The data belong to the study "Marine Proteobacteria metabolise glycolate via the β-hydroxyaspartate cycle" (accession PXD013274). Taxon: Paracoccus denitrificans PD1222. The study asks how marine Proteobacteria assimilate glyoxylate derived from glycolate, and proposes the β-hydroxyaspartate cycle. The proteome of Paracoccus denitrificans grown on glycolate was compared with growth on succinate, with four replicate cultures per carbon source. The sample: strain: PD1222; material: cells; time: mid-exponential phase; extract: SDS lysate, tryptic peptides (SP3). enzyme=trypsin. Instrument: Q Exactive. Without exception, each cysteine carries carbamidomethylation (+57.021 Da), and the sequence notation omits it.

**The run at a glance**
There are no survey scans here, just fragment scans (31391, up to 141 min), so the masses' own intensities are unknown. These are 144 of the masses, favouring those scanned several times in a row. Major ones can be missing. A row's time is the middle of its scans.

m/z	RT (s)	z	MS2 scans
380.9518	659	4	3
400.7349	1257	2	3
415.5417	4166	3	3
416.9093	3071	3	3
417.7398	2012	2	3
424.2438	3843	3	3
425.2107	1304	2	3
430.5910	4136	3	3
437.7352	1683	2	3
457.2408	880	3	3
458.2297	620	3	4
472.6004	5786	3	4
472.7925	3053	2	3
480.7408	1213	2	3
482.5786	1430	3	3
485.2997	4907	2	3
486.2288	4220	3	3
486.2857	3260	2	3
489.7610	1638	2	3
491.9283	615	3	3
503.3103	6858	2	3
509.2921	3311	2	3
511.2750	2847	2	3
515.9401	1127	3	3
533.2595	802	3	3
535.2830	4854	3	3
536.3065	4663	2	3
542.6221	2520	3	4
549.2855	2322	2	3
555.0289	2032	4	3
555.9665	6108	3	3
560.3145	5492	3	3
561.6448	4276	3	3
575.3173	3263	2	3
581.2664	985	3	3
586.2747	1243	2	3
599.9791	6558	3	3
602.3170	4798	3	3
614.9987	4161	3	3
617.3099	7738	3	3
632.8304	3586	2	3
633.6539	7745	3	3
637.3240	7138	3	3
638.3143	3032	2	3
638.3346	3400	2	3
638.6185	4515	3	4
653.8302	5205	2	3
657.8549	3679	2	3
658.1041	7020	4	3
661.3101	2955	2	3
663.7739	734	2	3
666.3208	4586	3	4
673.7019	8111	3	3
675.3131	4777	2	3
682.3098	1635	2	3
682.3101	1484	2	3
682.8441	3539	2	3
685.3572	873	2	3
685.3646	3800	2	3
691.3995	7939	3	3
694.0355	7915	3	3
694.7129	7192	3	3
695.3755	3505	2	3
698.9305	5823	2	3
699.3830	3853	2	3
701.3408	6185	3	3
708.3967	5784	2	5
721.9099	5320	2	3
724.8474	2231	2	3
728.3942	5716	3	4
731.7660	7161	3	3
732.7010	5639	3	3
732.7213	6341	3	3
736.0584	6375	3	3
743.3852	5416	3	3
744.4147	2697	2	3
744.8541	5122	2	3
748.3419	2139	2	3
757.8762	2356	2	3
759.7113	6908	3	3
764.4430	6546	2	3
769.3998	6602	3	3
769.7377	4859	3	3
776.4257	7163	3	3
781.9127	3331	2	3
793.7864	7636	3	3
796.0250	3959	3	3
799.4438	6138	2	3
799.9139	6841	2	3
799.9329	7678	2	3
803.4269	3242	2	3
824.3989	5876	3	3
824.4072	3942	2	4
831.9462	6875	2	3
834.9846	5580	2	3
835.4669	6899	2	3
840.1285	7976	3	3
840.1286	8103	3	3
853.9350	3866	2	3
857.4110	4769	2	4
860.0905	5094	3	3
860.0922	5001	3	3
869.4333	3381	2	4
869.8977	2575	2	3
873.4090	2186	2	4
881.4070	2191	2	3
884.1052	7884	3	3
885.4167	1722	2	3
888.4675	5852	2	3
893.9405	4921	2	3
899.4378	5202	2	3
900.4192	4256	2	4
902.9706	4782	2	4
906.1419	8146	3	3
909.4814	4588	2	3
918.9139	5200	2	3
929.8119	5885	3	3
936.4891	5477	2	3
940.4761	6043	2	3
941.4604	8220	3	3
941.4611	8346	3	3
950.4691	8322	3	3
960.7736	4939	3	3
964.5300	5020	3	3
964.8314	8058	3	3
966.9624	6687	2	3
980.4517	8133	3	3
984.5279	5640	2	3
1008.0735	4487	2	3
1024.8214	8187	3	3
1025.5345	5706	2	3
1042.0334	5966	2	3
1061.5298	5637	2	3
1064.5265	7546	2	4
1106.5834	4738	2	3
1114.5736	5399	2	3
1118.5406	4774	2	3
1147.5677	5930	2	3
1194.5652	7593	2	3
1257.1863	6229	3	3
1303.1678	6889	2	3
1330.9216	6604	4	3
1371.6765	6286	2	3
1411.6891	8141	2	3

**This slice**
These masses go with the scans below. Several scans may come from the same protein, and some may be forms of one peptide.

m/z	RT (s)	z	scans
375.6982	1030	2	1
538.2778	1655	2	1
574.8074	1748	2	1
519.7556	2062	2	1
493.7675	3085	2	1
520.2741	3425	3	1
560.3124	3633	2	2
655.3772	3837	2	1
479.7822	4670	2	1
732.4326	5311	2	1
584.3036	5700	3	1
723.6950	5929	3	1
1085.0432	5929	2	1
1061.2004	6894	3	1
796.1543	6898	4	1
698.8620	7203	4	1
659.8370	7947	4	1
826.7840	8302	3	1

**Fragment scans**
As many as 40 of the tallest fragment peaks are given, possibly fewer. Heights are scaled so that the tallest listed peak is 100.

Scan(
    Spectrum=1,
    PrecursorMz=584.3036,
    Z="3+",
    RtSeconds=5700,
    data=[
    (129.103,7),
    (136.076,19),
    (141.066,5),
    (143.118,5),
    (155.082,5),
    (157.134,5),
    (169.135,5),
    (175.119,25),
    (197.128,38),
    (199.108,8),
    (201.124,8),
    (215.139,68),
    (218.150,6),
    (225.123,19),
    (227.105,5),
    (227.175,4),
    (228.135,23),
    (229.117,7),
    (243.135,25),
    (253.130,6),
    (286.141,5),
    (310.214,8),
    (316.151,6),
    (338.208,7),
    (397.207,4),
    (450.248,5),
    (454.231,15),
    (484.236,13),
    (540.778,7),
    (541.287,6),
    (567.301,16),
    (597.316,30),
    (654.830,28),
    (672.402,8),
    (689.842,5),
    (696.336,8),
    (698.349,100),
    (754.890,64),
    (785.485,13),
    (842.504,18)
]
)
Fragment matches: 175.119 -> y1 +R; 696.336 -> y6; 484.236 -> y8++ +RD; 540.778 -> y9++ +L; 597.316 -> y10++ +I; 654.830 -> y11++ +D; 698.349 -> y12++ +S; 754.890 -> y13++ +I; 243.135 -> b2 +EL; 689.842 -> y12-NH3++; 225.123 -> b2-H2O; 338.208 -> b3-H2O; 215.139 -> a2; 201.124 -> internal-IS; 227.175 -> internal-LI; 229.117 -> internal-DI; 316.151 -> internal-ISD
Possible sequences:
1. ELISDILRDEGFSTR | 99%

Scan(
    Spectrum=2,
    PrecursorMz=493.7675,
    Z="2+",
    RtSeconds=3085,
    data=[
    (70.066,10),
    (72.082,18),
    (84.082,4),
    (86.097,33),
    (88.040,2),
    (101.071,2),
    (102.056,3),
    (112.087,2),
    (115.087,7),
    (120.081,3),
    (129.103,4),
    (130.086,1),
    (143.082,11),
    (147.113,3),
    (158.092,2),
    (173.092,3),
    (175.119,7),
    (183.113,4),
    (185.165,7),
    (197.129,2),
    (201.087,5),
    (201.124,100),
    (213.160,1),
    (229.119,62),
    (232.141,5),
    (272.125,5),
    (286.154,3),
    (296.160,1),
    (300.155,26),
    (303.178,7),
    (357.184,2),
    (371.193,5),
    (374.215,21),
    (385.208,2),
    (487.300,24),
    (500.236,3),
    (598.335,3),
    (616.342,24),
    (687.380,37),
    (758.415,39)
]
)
Fragment matches: 175.119 -> y1 +R; 232.141 -> y2 +G; 303.178 -> y3 +A; 374.215 -> y4 +A; 487.300 -> y5 +I; 616.342 -> y6 +E; 687.380 -> y7 +A; 758.415 -> y8 +A; 229.119 -> b2 +DL; 300.155 -> b3 +A; 371.193 -> b4 +A; 500.236 -> b5 +E; 158.092 -> y1-NH3; 286.154 -> y3-NH3; 598.335 -> y6-H2O; 88.040 -> a1; 201.124 -> a2; 115.087 -> internal-AA-CO; 143.082 -> internal-AA; 173.092 -> internal-AE-CO; 201.087 -> internal-AE; 272.125 -> internal-AAE; 385.208 -> internal-LAAE; 86.097 -> Imm-L/I; 102.056 -> Imm-E; 112.087 -> Imm-R-NH3
Possible sequences:
1. DLAAEIAAGR | 99%

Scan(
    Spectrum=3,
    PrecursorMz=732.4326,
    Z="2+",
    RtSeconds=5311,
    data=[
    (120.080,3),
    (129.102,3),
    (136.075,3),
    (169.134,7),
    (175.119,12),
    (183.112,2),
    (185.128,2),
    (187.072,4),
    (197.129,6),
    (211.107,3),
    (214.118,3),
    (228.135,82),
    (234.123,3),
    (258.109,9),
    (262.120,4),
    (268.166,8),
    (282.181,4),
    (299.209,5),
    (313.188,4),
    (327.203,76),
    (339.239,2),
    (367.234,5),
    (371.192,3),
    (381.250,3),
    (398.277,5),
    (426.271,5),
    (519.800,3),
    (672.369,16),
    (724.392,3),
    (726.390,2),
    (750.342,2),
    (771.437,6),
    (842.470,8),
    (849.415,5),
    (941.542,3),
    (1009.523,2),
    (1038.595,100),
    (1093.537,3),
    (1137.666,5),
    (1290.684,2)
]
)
Fragment matches: 175.119 -> y1 +R; 672.369 -> y6; 771.437 -> y7 +V; 842.470 -> y8 +A; 941.542 -> y9 +V; 1038.595 -> y10 +P; 519.800 -> y10++; 1137.666 -> y11 +V; 228.135 -> b2 +LN; 327.203 -> b3 +V; 426.271 -> b4 +V; 211.107 -> b2-NH3; 299.209 -> a3; 398.277 -> a4; 169.134 -> internal-VP-CO; 185.128 -> internal-LA; 197.129 -> internal-VP; 214.118 -> internal-NV; 268.166 -> internal-PVA; 313.188 -> internal-NVV; 367.234 -> internal-VPVA
Possible sequences:
1. LNVVPVAVPSLAER | 99%

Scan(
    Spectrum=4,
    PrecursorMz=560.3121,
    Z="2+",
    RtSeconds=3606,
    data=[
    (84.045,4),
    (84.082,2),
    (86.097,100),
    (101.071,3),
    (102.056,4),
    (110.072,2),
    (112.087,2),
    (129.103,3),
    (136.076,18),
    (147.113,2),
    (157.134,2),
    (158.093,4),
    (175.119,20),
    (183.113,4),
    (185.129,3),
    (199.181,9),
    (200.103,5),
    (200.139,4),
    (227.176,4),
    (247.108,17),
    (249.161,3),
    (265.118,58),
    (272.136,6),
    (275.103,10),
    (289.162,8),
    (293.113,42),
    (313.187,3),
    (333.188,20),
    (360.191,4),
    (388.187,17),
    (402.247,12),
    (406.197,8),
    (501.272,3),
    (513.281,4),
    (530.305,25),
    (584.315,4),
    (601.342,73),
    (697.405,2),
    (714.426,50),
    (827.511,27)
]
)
Fragment matches: 175.119 -> y1 +R; 289.162 -> y2 +N; 402.247 -> y3 +I; 530.305 -> y4 +Q; 601.342 -> y5 +A; 714.426 -> y6 +L; 827.511 -> y7 +L; 293.113 -> b2 +EY; 406.197 -> b3 +L; 158.093 -> y1-NH3; 272.136 -> y2-NH3; 513.281 -> y4-NH3; 584.315 -> y5-NH3; 697.405 -> y6-NH3; 275.103 -> b2-H2O; 388.187 -> b3-H2O; 501.272 -> b4-H2O; 102.056 -> a1; 265.118 -> a2; 157.134 -> internal-LA-CO; 185.129 -> internal-LA; 199.181 -> internal-LL-CO; 200.103 -> internal-AQ; 227.176 -> internal-LL; 313.187 -> internal-LAQ; 84.045 -> Imm-E-H2O; 86.097 -> Imm-L/I; 101.071 -> Imm-Q; 112.087 -> Imm-R-NH3; 136.076 -> Imm-Y
Possible sequences:
1. EYLLAQINR | 99%

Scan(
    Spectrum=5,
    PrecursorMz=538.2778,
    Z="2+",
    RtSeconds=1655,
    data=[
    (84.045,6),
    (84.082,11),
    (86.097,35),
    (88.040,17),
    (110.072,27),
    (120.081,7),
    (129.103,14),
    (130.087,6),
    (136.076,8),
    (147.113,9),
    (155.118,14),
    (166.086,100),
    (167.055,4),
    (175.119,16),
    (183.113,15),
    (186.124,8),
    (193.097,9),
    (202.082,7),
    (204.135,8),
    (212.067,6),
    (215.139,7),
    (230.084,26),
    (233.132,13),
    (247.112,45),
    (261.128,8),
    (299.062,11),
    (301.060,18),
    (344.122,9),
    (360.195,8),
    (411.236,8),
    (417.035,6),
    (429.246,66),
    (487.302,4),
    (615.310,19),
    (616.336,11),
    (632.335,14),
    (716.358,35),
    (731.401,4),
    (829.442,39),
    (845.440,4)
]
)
Fragment matches: 147.113 -> y1 +K; 204.135 -> y2 +G; 429.246 -> y5 +PGA; 615.310 -> y7 +GE; 716.358 -> y8 +T; 829.442 -> y9 +L; 247.112 -> b2 +VM[+15.9949]; 360.195 -> b3 +L; 129.103 -> y1-H2O; 130.087 -> y1-NH3; 186.124 -> y2-H2O; 183.113 -> b2-CH4SO; 84.045 -> Imm-E-H2O; 84.082 -> Imm-K-NH3; 86.097 -> Imm-L/I
Possible sequences:
1. VM[+15.9949]LTGEPGAGK | 99%

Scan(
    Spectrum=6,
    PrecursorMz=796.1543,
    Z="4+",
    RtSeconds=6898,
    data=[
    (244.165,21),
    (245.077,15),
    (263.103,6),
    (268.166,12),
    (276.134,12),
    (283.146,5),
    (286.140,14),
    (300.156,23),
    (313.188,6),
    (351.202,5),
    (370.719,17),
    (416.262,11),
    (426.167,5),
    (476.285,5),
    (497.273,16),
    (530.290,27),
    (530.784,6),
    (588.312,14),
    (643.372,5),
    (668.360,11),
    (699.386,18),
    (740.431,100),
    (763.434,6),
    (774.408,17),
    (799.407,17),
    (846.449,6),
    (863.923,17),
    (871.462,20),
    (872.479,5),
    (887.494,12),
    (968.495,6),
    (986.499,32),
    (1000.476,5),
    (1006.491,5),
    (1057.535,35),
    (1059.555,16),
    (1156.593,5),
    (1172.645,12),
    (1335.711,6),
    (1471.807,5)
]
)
Fragment matches: 244.165 -> y2 +PK; 530.290 -> y5 +GTQ; 643.372 -> y6 +L; 740.431 -> y7 +P; 370.719 -> y7++; 871.462 -> y8 +M; 986.499 -> y9 +D; 1057.535 -> y10 +A; 1156.593 -> y11 +V; 300.156 -> b3 +GIE; 1471.807 -> b15; 313.188 -> y6-H2O++; 968.495 -> y9-H2O; 245.077 -> internal-DE; 263.103 -> internal-FD; 268.166 -> internal-PGL; 286.140 -> internal-VAD; 426.167 -> internal-YFD; 497.273 -> internal-PLGTQ
Possible sequences:
1. GIEPGLLEQAHGGVIYFDEVADMPLGTQPK | 90%

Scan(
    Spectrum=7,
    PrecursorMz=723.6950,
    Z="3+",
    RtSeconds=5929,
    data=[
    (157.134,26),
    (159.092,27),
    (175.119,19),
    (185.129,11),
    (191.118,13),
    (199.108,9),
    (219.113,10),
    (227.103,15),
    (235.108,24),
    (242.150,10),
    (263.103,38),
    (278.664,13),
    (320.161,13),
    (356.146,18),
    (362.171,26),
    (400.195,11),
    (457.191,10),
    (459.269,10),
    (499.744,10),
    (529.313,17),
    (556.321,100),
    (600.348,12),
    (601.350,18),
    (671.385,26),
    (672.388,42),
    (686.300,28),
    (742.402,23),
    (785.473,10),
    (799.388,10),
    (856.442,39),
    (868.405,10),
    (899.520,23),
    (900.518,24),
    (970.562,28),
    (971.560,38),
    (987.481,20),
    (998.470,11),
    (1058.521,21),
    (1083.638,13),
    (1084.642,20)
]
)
Fragment matches: 175.119 -> y1 +R; 459.269 -> y4 +GNI; 556.321 -> y5 +P; 278.664 -> y5++; 742.402 -> y6 +W; 856.442 -> y7 +N; 987.481 -> y8 +M; 1058.521 -> y9 +A; 185.129 -> b2 +AL; 799.388 -> b8; 157.134 -> a2; 356.146 -> internal-PEE; 457.191 -> internal-PEET; 159.092 -> Imm-W
Possible sequences:
1. ALPEETSAALQAMNWPGNIR | 90%

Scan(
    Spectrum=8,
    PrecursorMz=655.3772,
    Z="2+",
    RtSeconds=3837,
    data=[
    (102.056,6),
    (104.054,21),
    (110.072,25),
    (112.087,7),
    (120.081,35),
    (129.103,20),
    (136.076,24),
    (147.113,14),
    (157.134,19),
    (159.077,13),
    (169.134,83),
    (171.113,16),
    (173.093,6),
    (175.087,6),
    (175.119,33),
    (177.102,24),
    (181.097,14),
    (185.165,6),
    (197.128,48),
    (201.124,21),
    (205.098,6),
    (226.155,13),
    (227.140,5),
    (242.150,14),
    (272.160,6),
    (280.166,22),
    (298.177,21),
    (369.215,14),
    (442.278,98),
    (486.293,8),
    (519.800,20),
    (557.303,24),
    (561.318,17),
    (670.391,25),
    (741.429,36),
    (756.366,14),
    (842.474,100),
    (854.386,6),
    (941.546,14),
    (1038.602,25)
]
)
Fragment matches: 175.119 -> y1 +R; 442.278 -> y4 +PVA; 557.303 -> y5 +D; 670.391 -> y6 +I; 741.429 -> y7 +A; 842.474 -> y8 +T; 941.546 -> y9 +V; 1038.602 -> y10 +P; 519.800 -> y10++; 171.113 -> b2 +LG; 272.160 -> b3 +T; 369.215 -> b4 +P; 561.318 -> y11-H2O++; 159.077 -> internal-GT; 169.134 -> internal-PV-CO; 173.093 -> internal-TA; 197.128 -> internal-PV; 201.124 -> internal-VT; 280.166 -> internal-TPV-H2O; 298.177 -> internal-TPV; 112.087 -> Imm-R-NH3
Possible sequences:
1. LGTPVTAIDPVAR | 99%

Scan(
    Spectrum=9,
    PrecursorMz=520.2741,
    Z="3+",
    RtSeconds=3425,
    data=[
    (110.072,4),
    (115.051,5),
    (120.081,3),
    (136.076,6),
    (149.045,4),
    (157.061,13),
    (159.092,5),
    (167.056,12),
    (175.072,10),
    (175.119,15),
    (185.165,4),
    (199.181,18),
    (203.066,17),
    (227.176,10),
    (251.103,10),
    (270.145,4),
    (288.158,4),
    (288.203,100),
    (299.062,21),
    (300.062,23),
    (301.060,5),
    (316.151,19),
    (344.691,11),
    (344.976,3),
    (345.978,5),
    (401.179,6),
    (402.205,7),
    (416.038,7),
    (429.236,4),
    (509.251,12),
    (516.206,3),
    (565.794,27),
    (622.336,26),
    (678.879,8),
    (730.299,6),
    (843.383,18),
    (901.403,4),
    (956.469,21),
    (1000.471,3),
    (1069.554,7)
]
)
Fragment matches: 175.119 -> y1 +R; 288.203 -> y2 +I; 344.691 -> y5++ +ERD; 402.205 -> y6++ +D; 509.251 -> y8++ +VD; 565.794 -> y9++ +I; 622.336 -> y10++ +L; 678.879 -> y11++ +I; 203.066 -> b2 +SD; 316.151 -> b3 +I; 429.236 -> b4 +L; 901.403 -> y7-NH3; 175.072 -> a2; 288.158 -> a3; 199.181 -> internal-IL-CO; 227.176 -> internal-IL; 401.179 -> internal-DER; 516.206 -> internal-DDER
Possible sequences:
1. SDILIVDDERDIR | 99%

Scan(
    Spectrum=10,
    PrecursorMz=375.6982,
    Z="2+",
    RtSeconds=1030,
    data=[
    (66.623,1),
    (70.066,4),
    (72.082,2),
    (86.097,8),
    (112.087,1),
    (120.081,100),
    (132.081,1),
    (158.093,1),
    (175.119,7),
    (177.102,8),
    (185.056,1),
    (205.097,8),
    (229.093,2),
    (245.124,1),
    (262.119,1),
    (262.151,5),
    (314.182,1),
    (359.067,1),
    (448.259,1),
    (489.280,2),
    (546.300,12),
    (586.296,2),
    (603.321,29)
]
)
Fragment matches: 175.119 -> y1 +R; 262.151 -> y2 +S; 489.280 -> y4 +NI; 546.300 -> y5 +G; 603.321 -> y6 +G; 205.097 -> b2 +FG; 262.119 -> b3 +G; 158.093 -> y1-NH3; 245.124 -> y2-NH3; 586.296 -> y6-NH3; 177.102 -> a2; 229.093 -> internal-GGN; 86.097 -> Imm-L/I; 112.087 -> Imm-R-NH3; 120.081 -> Imm-F
Possible sequences:
1. FGGNISR | 99%

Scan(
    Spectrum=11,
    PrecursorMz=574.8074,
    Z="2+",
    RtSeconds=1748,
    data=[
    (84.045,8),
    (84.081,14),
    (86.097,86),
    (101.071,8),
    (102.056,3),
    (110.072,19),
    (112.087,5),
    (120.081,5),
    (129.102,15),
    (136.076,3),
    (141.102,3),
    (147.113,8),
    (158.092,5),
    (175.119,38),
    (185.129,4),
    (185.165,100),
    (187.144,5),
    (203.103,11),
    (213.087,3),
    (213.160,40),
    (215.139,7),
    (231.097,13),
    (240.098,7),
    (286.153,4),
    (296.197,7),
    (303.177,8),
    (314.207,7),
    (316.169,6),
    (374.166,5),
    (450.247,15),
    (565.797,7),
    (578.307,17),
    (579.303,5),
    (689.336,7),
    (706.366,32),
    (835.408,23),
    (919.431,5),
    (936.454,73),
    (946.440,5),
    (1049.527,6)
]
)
Fragment matches: 175.119 -> y1 +R; 303.177 -> y2 +Q; 450.247 -> y3 +F; 578.307 -> y4 +Q; 706.366 -> y5 +Q; 835.408 -> y6 +E; 936.454 -> y7 +T; 1049.527 -> y8 +L; 213.160 -> b2 +VL; 314.207 -> b3 +T; 158.092 -> y1-NH3; 286.153 -> y2-NH3; 689.336 -> y5-NH3; 919.431 -> y7-NH3; 296.197 -> b3-H2O; 185.165 -> a2; 565.797 -> parent-H2O++; 187.144 -> internal-LT-CO; 203.103 -> internal-TE-CO; 213.087 -> internal-TE-H2O; 215.139 -> internal-LT; 231.097 -> internal-TE; 84.045 -> Imm-E-H2O; 86.097 -> Imm-L/I; 101.071 -> Imm-Q; 102.056 -> Imm-E; 112.087 -> Imm-R-NH3; 120.081 -> Imm-F
Possible sequences:
1. VLTEQQFQR | 99%

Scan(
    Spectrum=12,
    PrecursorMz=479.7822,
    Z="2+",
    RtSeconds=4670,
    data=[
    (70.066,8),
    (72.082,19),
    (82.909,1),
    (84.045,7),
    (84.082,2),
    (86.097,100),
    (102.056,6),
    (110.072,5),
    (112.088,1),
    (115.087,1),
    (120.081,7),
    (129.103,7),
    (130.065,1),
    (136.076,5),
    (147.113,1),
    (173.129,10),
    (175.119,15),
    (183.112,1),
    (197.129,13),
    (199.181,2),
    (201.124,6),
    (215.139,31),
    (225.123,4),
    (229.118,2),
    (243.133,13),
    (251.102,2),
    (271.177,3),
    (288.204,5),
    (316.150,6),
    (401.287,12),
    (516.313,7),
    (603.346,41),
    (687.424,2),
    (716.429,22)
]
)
Fragment matches: 175.119 -> y1 +R; 288.204 -> y2 +L; 401.287 -> y3 +I; 516.313 -> y4 +D; 603.346 -> y5 +S; 716.429 -> y6 +I; 243.133 -> b2 +EL; 271.177 -> y2-NH3; 225.123 -> b2-H2O; 102.056 -> a1; 215.139 -> a2; 173.129 -> internal-IS-CO; 183.112 -> internal-IS-H2O; 201.124 -> internal-IS; 229.118 -> internal-DI; 316.150 -> internal-ISD; 84.045 -> Imm-E-H2O; 86.097 -> Imm-L/I; 112.088 -> Imm-R-NH3
Possible sequences:
1. ELISDILR | 99%

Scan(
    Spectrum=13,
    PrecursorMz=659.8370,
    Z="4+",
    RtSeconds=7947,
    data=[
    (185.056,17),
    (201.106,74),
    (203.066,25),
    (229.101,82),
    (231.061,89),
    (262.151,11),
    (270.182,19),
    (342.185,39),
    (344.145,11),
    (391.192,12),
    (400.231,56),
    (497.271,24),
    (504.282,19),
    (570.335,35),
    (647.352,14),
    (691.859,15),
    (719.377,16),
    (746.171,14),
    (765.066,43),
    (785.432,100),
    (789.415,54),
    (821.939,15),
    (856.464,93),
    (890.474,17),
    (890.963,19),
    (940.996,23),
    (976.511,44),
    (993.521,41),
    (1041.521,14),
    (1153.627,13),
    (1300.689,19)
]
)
Fragment matches: 400.231 -> y3 +PQR; 570.335 -> y5 +GL; 785.432 -> y7 +SQ; 856.464 -> y8 +A; 993.521 -> y9 +H; 497.271 -> y9++; 691.859 -> y12++ +ELF; 821.939 -> y14++ +FI; 890.474 -> y15++ +H; 940.996 -> y16++ +T; 976.511 -> y17++ +A; 765.066 -> y20+++ +PML; 231.061 -> b2 +DD; 344.145 -> b3 +I; 203.066 -> a2; 201.106 -> internal-PM-CO; 229.101 -> internal-PM; 342.185 -> internal-IPM
Possible sequences:
1. DDIPMLATHFIELFHASQGLPQR | 99%

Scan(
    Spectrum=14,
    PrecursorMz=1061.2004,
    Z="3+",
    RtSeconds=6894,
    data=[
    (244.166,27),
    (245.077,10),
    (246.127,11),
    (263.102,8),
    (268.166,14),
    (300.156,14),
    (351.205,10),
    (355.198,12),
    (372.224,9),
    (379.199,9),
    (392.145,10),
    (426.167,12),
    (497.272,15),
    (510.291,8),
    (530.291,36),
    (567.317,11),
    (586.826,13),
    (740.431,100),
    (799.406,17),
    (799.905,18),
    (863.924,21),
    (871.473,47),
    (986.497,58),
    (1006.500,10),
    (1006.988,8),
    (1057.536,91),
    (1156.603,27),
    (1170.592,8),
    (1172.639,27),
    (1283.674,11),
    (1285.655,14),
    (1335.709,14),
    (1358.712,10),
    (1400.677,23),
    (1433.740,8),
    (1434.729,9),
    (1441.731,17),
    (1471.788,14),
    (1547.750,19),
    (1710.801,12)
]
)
The same neutral mass as scan 6, at another charge and at about the same time. The peaks in common include scan 6's b15, y2, y5, y7, y8, y9, y10 and y11.
Fragment matches: 244.166 -> y2 +PK; 372.224 -> y3 +Q; 530.291 -> y5 +GT; 740.431 -> y7 +PL; 871.473 -> y8 +M; 986.497 -> y9 +D; 1057.536 -> y10 +A; 1156.603 -> y11 +V; 1285.655 -> y12 +E; 1400.677 -> y13 +D; 1547.750 -> y14 +F; 1710.801 -> y15 +Y; 1441.731 -> y27++; 300.156 -> b3 +GIE; 567.317 -> b6 +PGL; 1358.712 -> b14; 1471.788 -> b15 +I; 355.198 -> y3-NH3; 379.199 -> b4-H2O; 245.077 -> internal-DE; 263.102 -> internal-FD; 268.166 -> internal-PGL; 392.145 -> internal-FDE; 426.167 -> internal-YFD; 497.272 -> internal-PLGTQ; 510.291 -> internal-PGLLE
Possible sequences:
1. GIEPGLLEQAHGGVIYFDEVADMPLGTQPK | 99%

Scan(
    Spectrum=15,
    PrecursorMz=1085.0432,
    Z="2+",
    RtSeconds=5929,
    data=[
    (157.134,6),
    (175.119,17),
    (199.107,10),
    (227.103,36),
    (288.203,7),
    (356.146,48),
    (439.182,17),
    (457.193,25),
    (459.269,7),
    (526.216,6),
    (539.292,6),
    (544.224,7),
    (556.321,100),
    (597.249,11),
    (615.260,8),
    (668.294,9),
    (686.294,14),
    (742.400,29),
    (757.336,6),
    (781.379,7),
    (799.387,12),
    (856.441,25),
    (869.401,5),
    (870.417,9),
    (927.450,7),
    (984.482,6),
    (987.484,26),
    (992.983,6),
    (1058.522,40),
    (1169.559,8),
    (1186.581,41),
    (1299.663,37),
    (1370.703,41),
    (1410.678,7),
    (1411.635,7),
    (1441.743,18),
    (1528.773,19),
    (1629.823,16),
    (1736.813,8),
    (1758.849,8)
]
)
Same neutral mass as scan 7, at another charge and at about the same time. The peaks in common include scan 7's b8, y1, y4, y5, y6, y7, y8 and y9.
Fragment matches: 175.119 -> y1 +R; 288.203 -> y2 +I; 459.269 -> y4 +GN; 556.321 -> y5 +P; 742.400 -> y6 +W; 856.441 -> y7 +N; 987.484 -> y8 +M; 1058.522 -> y9 +A; 1186.581 -> y10 +Q; 1299.663 -> y11 +L; 1370.703 -> y12 +A; 1441.743 -> y13 +A; 1528.773 -> y14 +S; 1629.823 -> y15 +T; 1758.849 -> y16 +E; 992.983 -> y18++ +PE; 799.387 -> b8; 870.417 -> b9 +A; 539.292 -> y5-NH3; 1169.559 -> y10-NH3; 781.379 -> b8-H2O; 157.134 -> a2; 199.107 -> internal-PE-CO; 227.103 -> internal-PE; 356.146 -> internal-PEE; 457.193 -> internal-PEET; 544.224 -> internal-PEETS; 615.260 -> internal-PEETSA
Possible sequences:
1. ALPEETSAALQAMNWPGNIR | 99%

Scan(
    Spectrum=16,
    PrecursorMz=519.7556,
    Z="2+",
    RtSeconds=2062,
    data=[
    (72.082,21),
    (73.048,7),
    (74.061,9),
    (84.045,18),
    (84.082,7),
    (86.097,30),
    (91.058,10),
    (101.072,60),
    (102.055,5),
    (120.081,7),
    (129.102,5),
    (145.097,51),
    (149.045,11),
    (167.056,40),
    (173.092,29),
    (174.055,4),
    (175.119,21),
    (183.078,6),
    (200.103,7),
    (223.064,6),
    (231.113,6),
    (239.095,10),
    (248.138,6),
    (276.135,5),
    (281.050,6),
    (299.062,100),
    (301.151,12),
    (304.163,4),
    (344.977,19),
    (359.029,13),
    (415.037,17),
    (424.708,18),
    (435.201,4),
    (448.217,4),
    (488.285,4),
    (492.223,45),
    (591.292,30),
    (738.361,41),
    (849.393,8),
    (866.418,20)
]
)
Fragment matches: 175.119 -> y1 +R; 304.163 -> y2 +E; 435.201 -> y3 +M; 492.223 -> y4 +G; 591.292 -> y5 +V; 738.361 -> y6 +F; 866.418 -> y7 +Q; 173.092 -> b2 +TA; 301.151 -> b3 +Q; 448.217 -> b4 +F; 849.393 -> y7-NH3; 424.708 -> y7-H2O++; 74.061 -> a1; 145.097 -> a2; 200.103 -> internal-AQ; 248.138 -> internal-QF-CO; 276.135 -> internal-QF; 72.082 -> Imm-V; 84.045 -> Imm-E-H2O; 101.072 -> Imm-Q; 102.055 -> Imm-E; 120.081 -> Imm-F
Possible sequences:
1. TAQFVGMER | 99%

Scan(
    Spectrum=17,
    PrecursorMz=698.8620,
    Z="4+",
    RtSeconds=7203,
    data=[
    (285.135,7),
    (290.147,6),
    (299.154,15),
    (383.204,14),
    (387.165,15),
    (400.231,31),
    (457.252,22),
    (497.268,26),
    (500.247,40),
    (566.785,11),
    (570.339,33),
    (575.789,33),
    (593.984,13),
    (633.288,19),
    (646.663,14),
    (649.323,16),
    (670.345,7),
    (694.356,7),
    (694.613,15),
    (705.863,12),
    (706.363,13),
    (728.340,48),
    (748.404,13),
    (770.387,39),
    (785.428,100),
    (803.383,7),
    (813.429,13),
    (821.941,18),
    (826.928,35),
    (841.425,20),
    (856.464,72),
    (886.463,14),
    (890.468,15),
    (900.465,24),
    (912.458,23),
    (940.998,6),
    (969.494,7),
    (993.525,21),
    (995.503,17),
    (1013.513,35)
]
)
Relative to scan 13, the neutral mass is about 156.10 Da heavier. The peaks in common include scan 13's y5, y7, y8, y9, y9++, y14++, y15++ and y16++. Moved by the same mass: that scan's b2 to 387.165 (b3 here), b3 to 500.247 (b4 here).
Fragment matches: 400.231 -> y3 +PQR; 570.339 -> y5 +GL; 785.428 -> y7 +SQ; 856.464 -> y8 +A; 993.525 -> y9 +H; 497.268 -> y9++; 748.404 -> y13++; 821.941 -> y14++ +F; 890.468 -> y15++ +H; 593.984 -> y15+++; 940.998 -> y16++ +T; 387.165 -> b3 +RDD; 500.247 -> b4 +I; 299.154 -> b5++ +P; 728.340 -> b6 +M; 841.425 -> b7 +L; 912.458 -> b8 +A; 1013.513 -> b9 +T; 575.789 -> b10++ +H; 649.323 -> b11++ +F; 705.863 -> b12++ +I; 770.387 -> b13++ +E; 826.928 -> b14++ +L; 900.465 -> b15++ +F; 383.204 -> y3-NH3; 813.429 -> y14-NH3++; 290.147 -> b5-H2O++; 995.503 -> b9-H2O; 566.785 -> b10-H2O++; 694.356 -> parent-H2O++++; 694.613 -> parent-NH3++++; 285.135 -> internal-HF; 706.363 -> b12++ M+1
Possible sequences:
1. RDDIPMLATHFIELFHASQGLPQR | 99%

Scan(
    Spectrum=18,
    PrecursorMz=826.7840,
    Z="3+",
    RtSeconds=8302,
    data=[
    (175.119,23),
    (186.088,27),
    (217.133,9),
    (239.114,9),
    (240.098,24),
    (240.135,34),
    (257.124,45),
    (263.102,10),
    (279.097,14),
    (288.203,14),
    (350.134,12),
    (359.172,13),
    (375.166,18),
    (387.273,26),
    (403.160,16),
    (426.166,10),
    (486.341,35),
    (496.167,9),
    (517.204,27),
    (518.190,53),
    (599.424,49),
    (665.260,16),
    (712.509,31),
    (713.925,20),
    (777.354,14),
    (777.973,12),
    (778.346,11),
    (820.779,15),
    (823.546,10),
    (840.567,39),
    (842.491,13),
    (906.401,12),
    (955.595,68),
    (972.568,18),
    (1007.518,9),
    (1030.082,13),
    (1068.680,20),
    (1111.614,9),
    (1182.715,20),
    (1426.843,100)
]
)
Fragment matches: 175.119 -> y1 +R; 288.203 -> y2 +I; 387.273 -> y3 +V; 486.341 -> y4 +V; 599.424 -> y5 +L; 712.509 -> y6 +L; 840.567 -> y7 +Q; 955.595 -> y8 +D; 1068.680 -> y9 +I; 1182.715 -> y10 +N; 1426.843 -> y12 +PF; 713.925 -> y12++; 777.973 -> y13++ +K; 842.491 -> y14++ +E; 972.568 -> y16++ +FI; 1030.082 -> y17++ +D; 1111.614 -> y18++ +Y; 186.088 -> b2 +QG; 257.124 -> b3 +A; 823.546 -> y7-NH3; 239.114 -> b3-H2O; 240.098 -> b3-NH3; 403.160 -> b4-NH3; 517.204 -> b5-H2O; 518.190 -> b5-NH3; 665.260 -> b6-NH3; 777.354 -> b7-H2O; 778.346 -> b7-NH3; 906.401 -> b8-H2O; 820.779 -> parent-H2O+++; 263.102 -> internal-DF; 279.097 -> internal-YD; 350.134 -> internal-AYD; 359.172 -> internal-PFN; 426.166 -> internal-YDF
Possible sequences:
1. QGAYDFIEKPFNIDQLLVVIR | 99%

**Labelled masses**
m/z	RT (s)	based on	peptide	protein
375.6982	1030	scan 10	FGGNISR	Nif-specific regulatory protein (A1B9J7)
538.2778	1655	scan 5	VM[+15.9949]LTGEPGAGK	Nif-specific regulatory protein (A1B9J7)
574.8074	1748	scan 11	VLTEQQFQR	Nif-specific regulatory protein (A1B9J7)
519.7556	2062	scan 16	TAQFVGMER	Nif-specific regulatory protein (A1B9J7)
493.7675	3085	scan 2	DLAAEIAAGR	Nif-specific regulatory protein (A1B9J7)
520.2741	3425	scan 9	SDILIVDDERDIR	Nif-specific regulatory protein (A1B9J7)
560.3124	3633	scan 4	EYLLAQINR	Nif-specific regulatory protein (A1B9J7)
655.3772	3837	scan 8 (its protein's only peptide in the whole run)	LGTPVTAIDPVAR	FAD-dependent pyridine nucleotide-disulfide oxidoreductase (A1B7P0) (rests on one peptide)
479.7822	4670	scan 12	ELISDILR	Nif-specific regulatory protein (A1B9J7)
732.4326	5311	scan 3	LNVVPVAVPSLAER	Nif-specific regulatory protein (A1B9J7)
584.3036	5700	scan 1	ELISDILRDEGFSTR	Nif-specific regulatory protein (A1B9J7)
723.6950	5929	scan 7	ALPEETSAALQAMNWPGNIR	Nif-specific regulatory protein (A1B9J7)
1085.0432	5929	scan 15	ALPEETSAALQAMNWPGNIR	Nif-specific regulatory protein (A1B9J7)
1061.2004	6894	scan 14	GIEPGLLEQAHGGVIYFDEVADMPLGTQPK	Nif-specific regulatory protein (A1B9J7)
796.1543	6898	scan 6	GIEPGLLEQAHGGVIYFDEVADMPLGTQPK	Nif-specific regulatory protein (A1B9J7)
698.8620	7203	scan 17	RDDIPMLATHFIELFHASQGLPQR	Nif-specific regulatory protein (A1B9J7)
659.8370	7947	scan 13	DDIPMLATHFIELFHASQGLPQR	Nif-specific regulatory protein (A1B9J7)
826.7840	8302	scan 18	QGAYDFIEKPFNIDQLLVVIR	Nif-specific regulatory protein (A1B9J7)

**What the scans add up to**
- Scans 1, 2, 3, 4, 5, 6, 7, 9, 10, 11, 12, 13, 14, 15, 16, 17 and 18: 15 peptides of Nif-specific regulatory protein (Pden_4127, A1B9J7). These scans cover residues 2-29, 96-116, 165-175, 219-248, 252-260, 280-289, 298-355 and 413-437 of its 462 residues.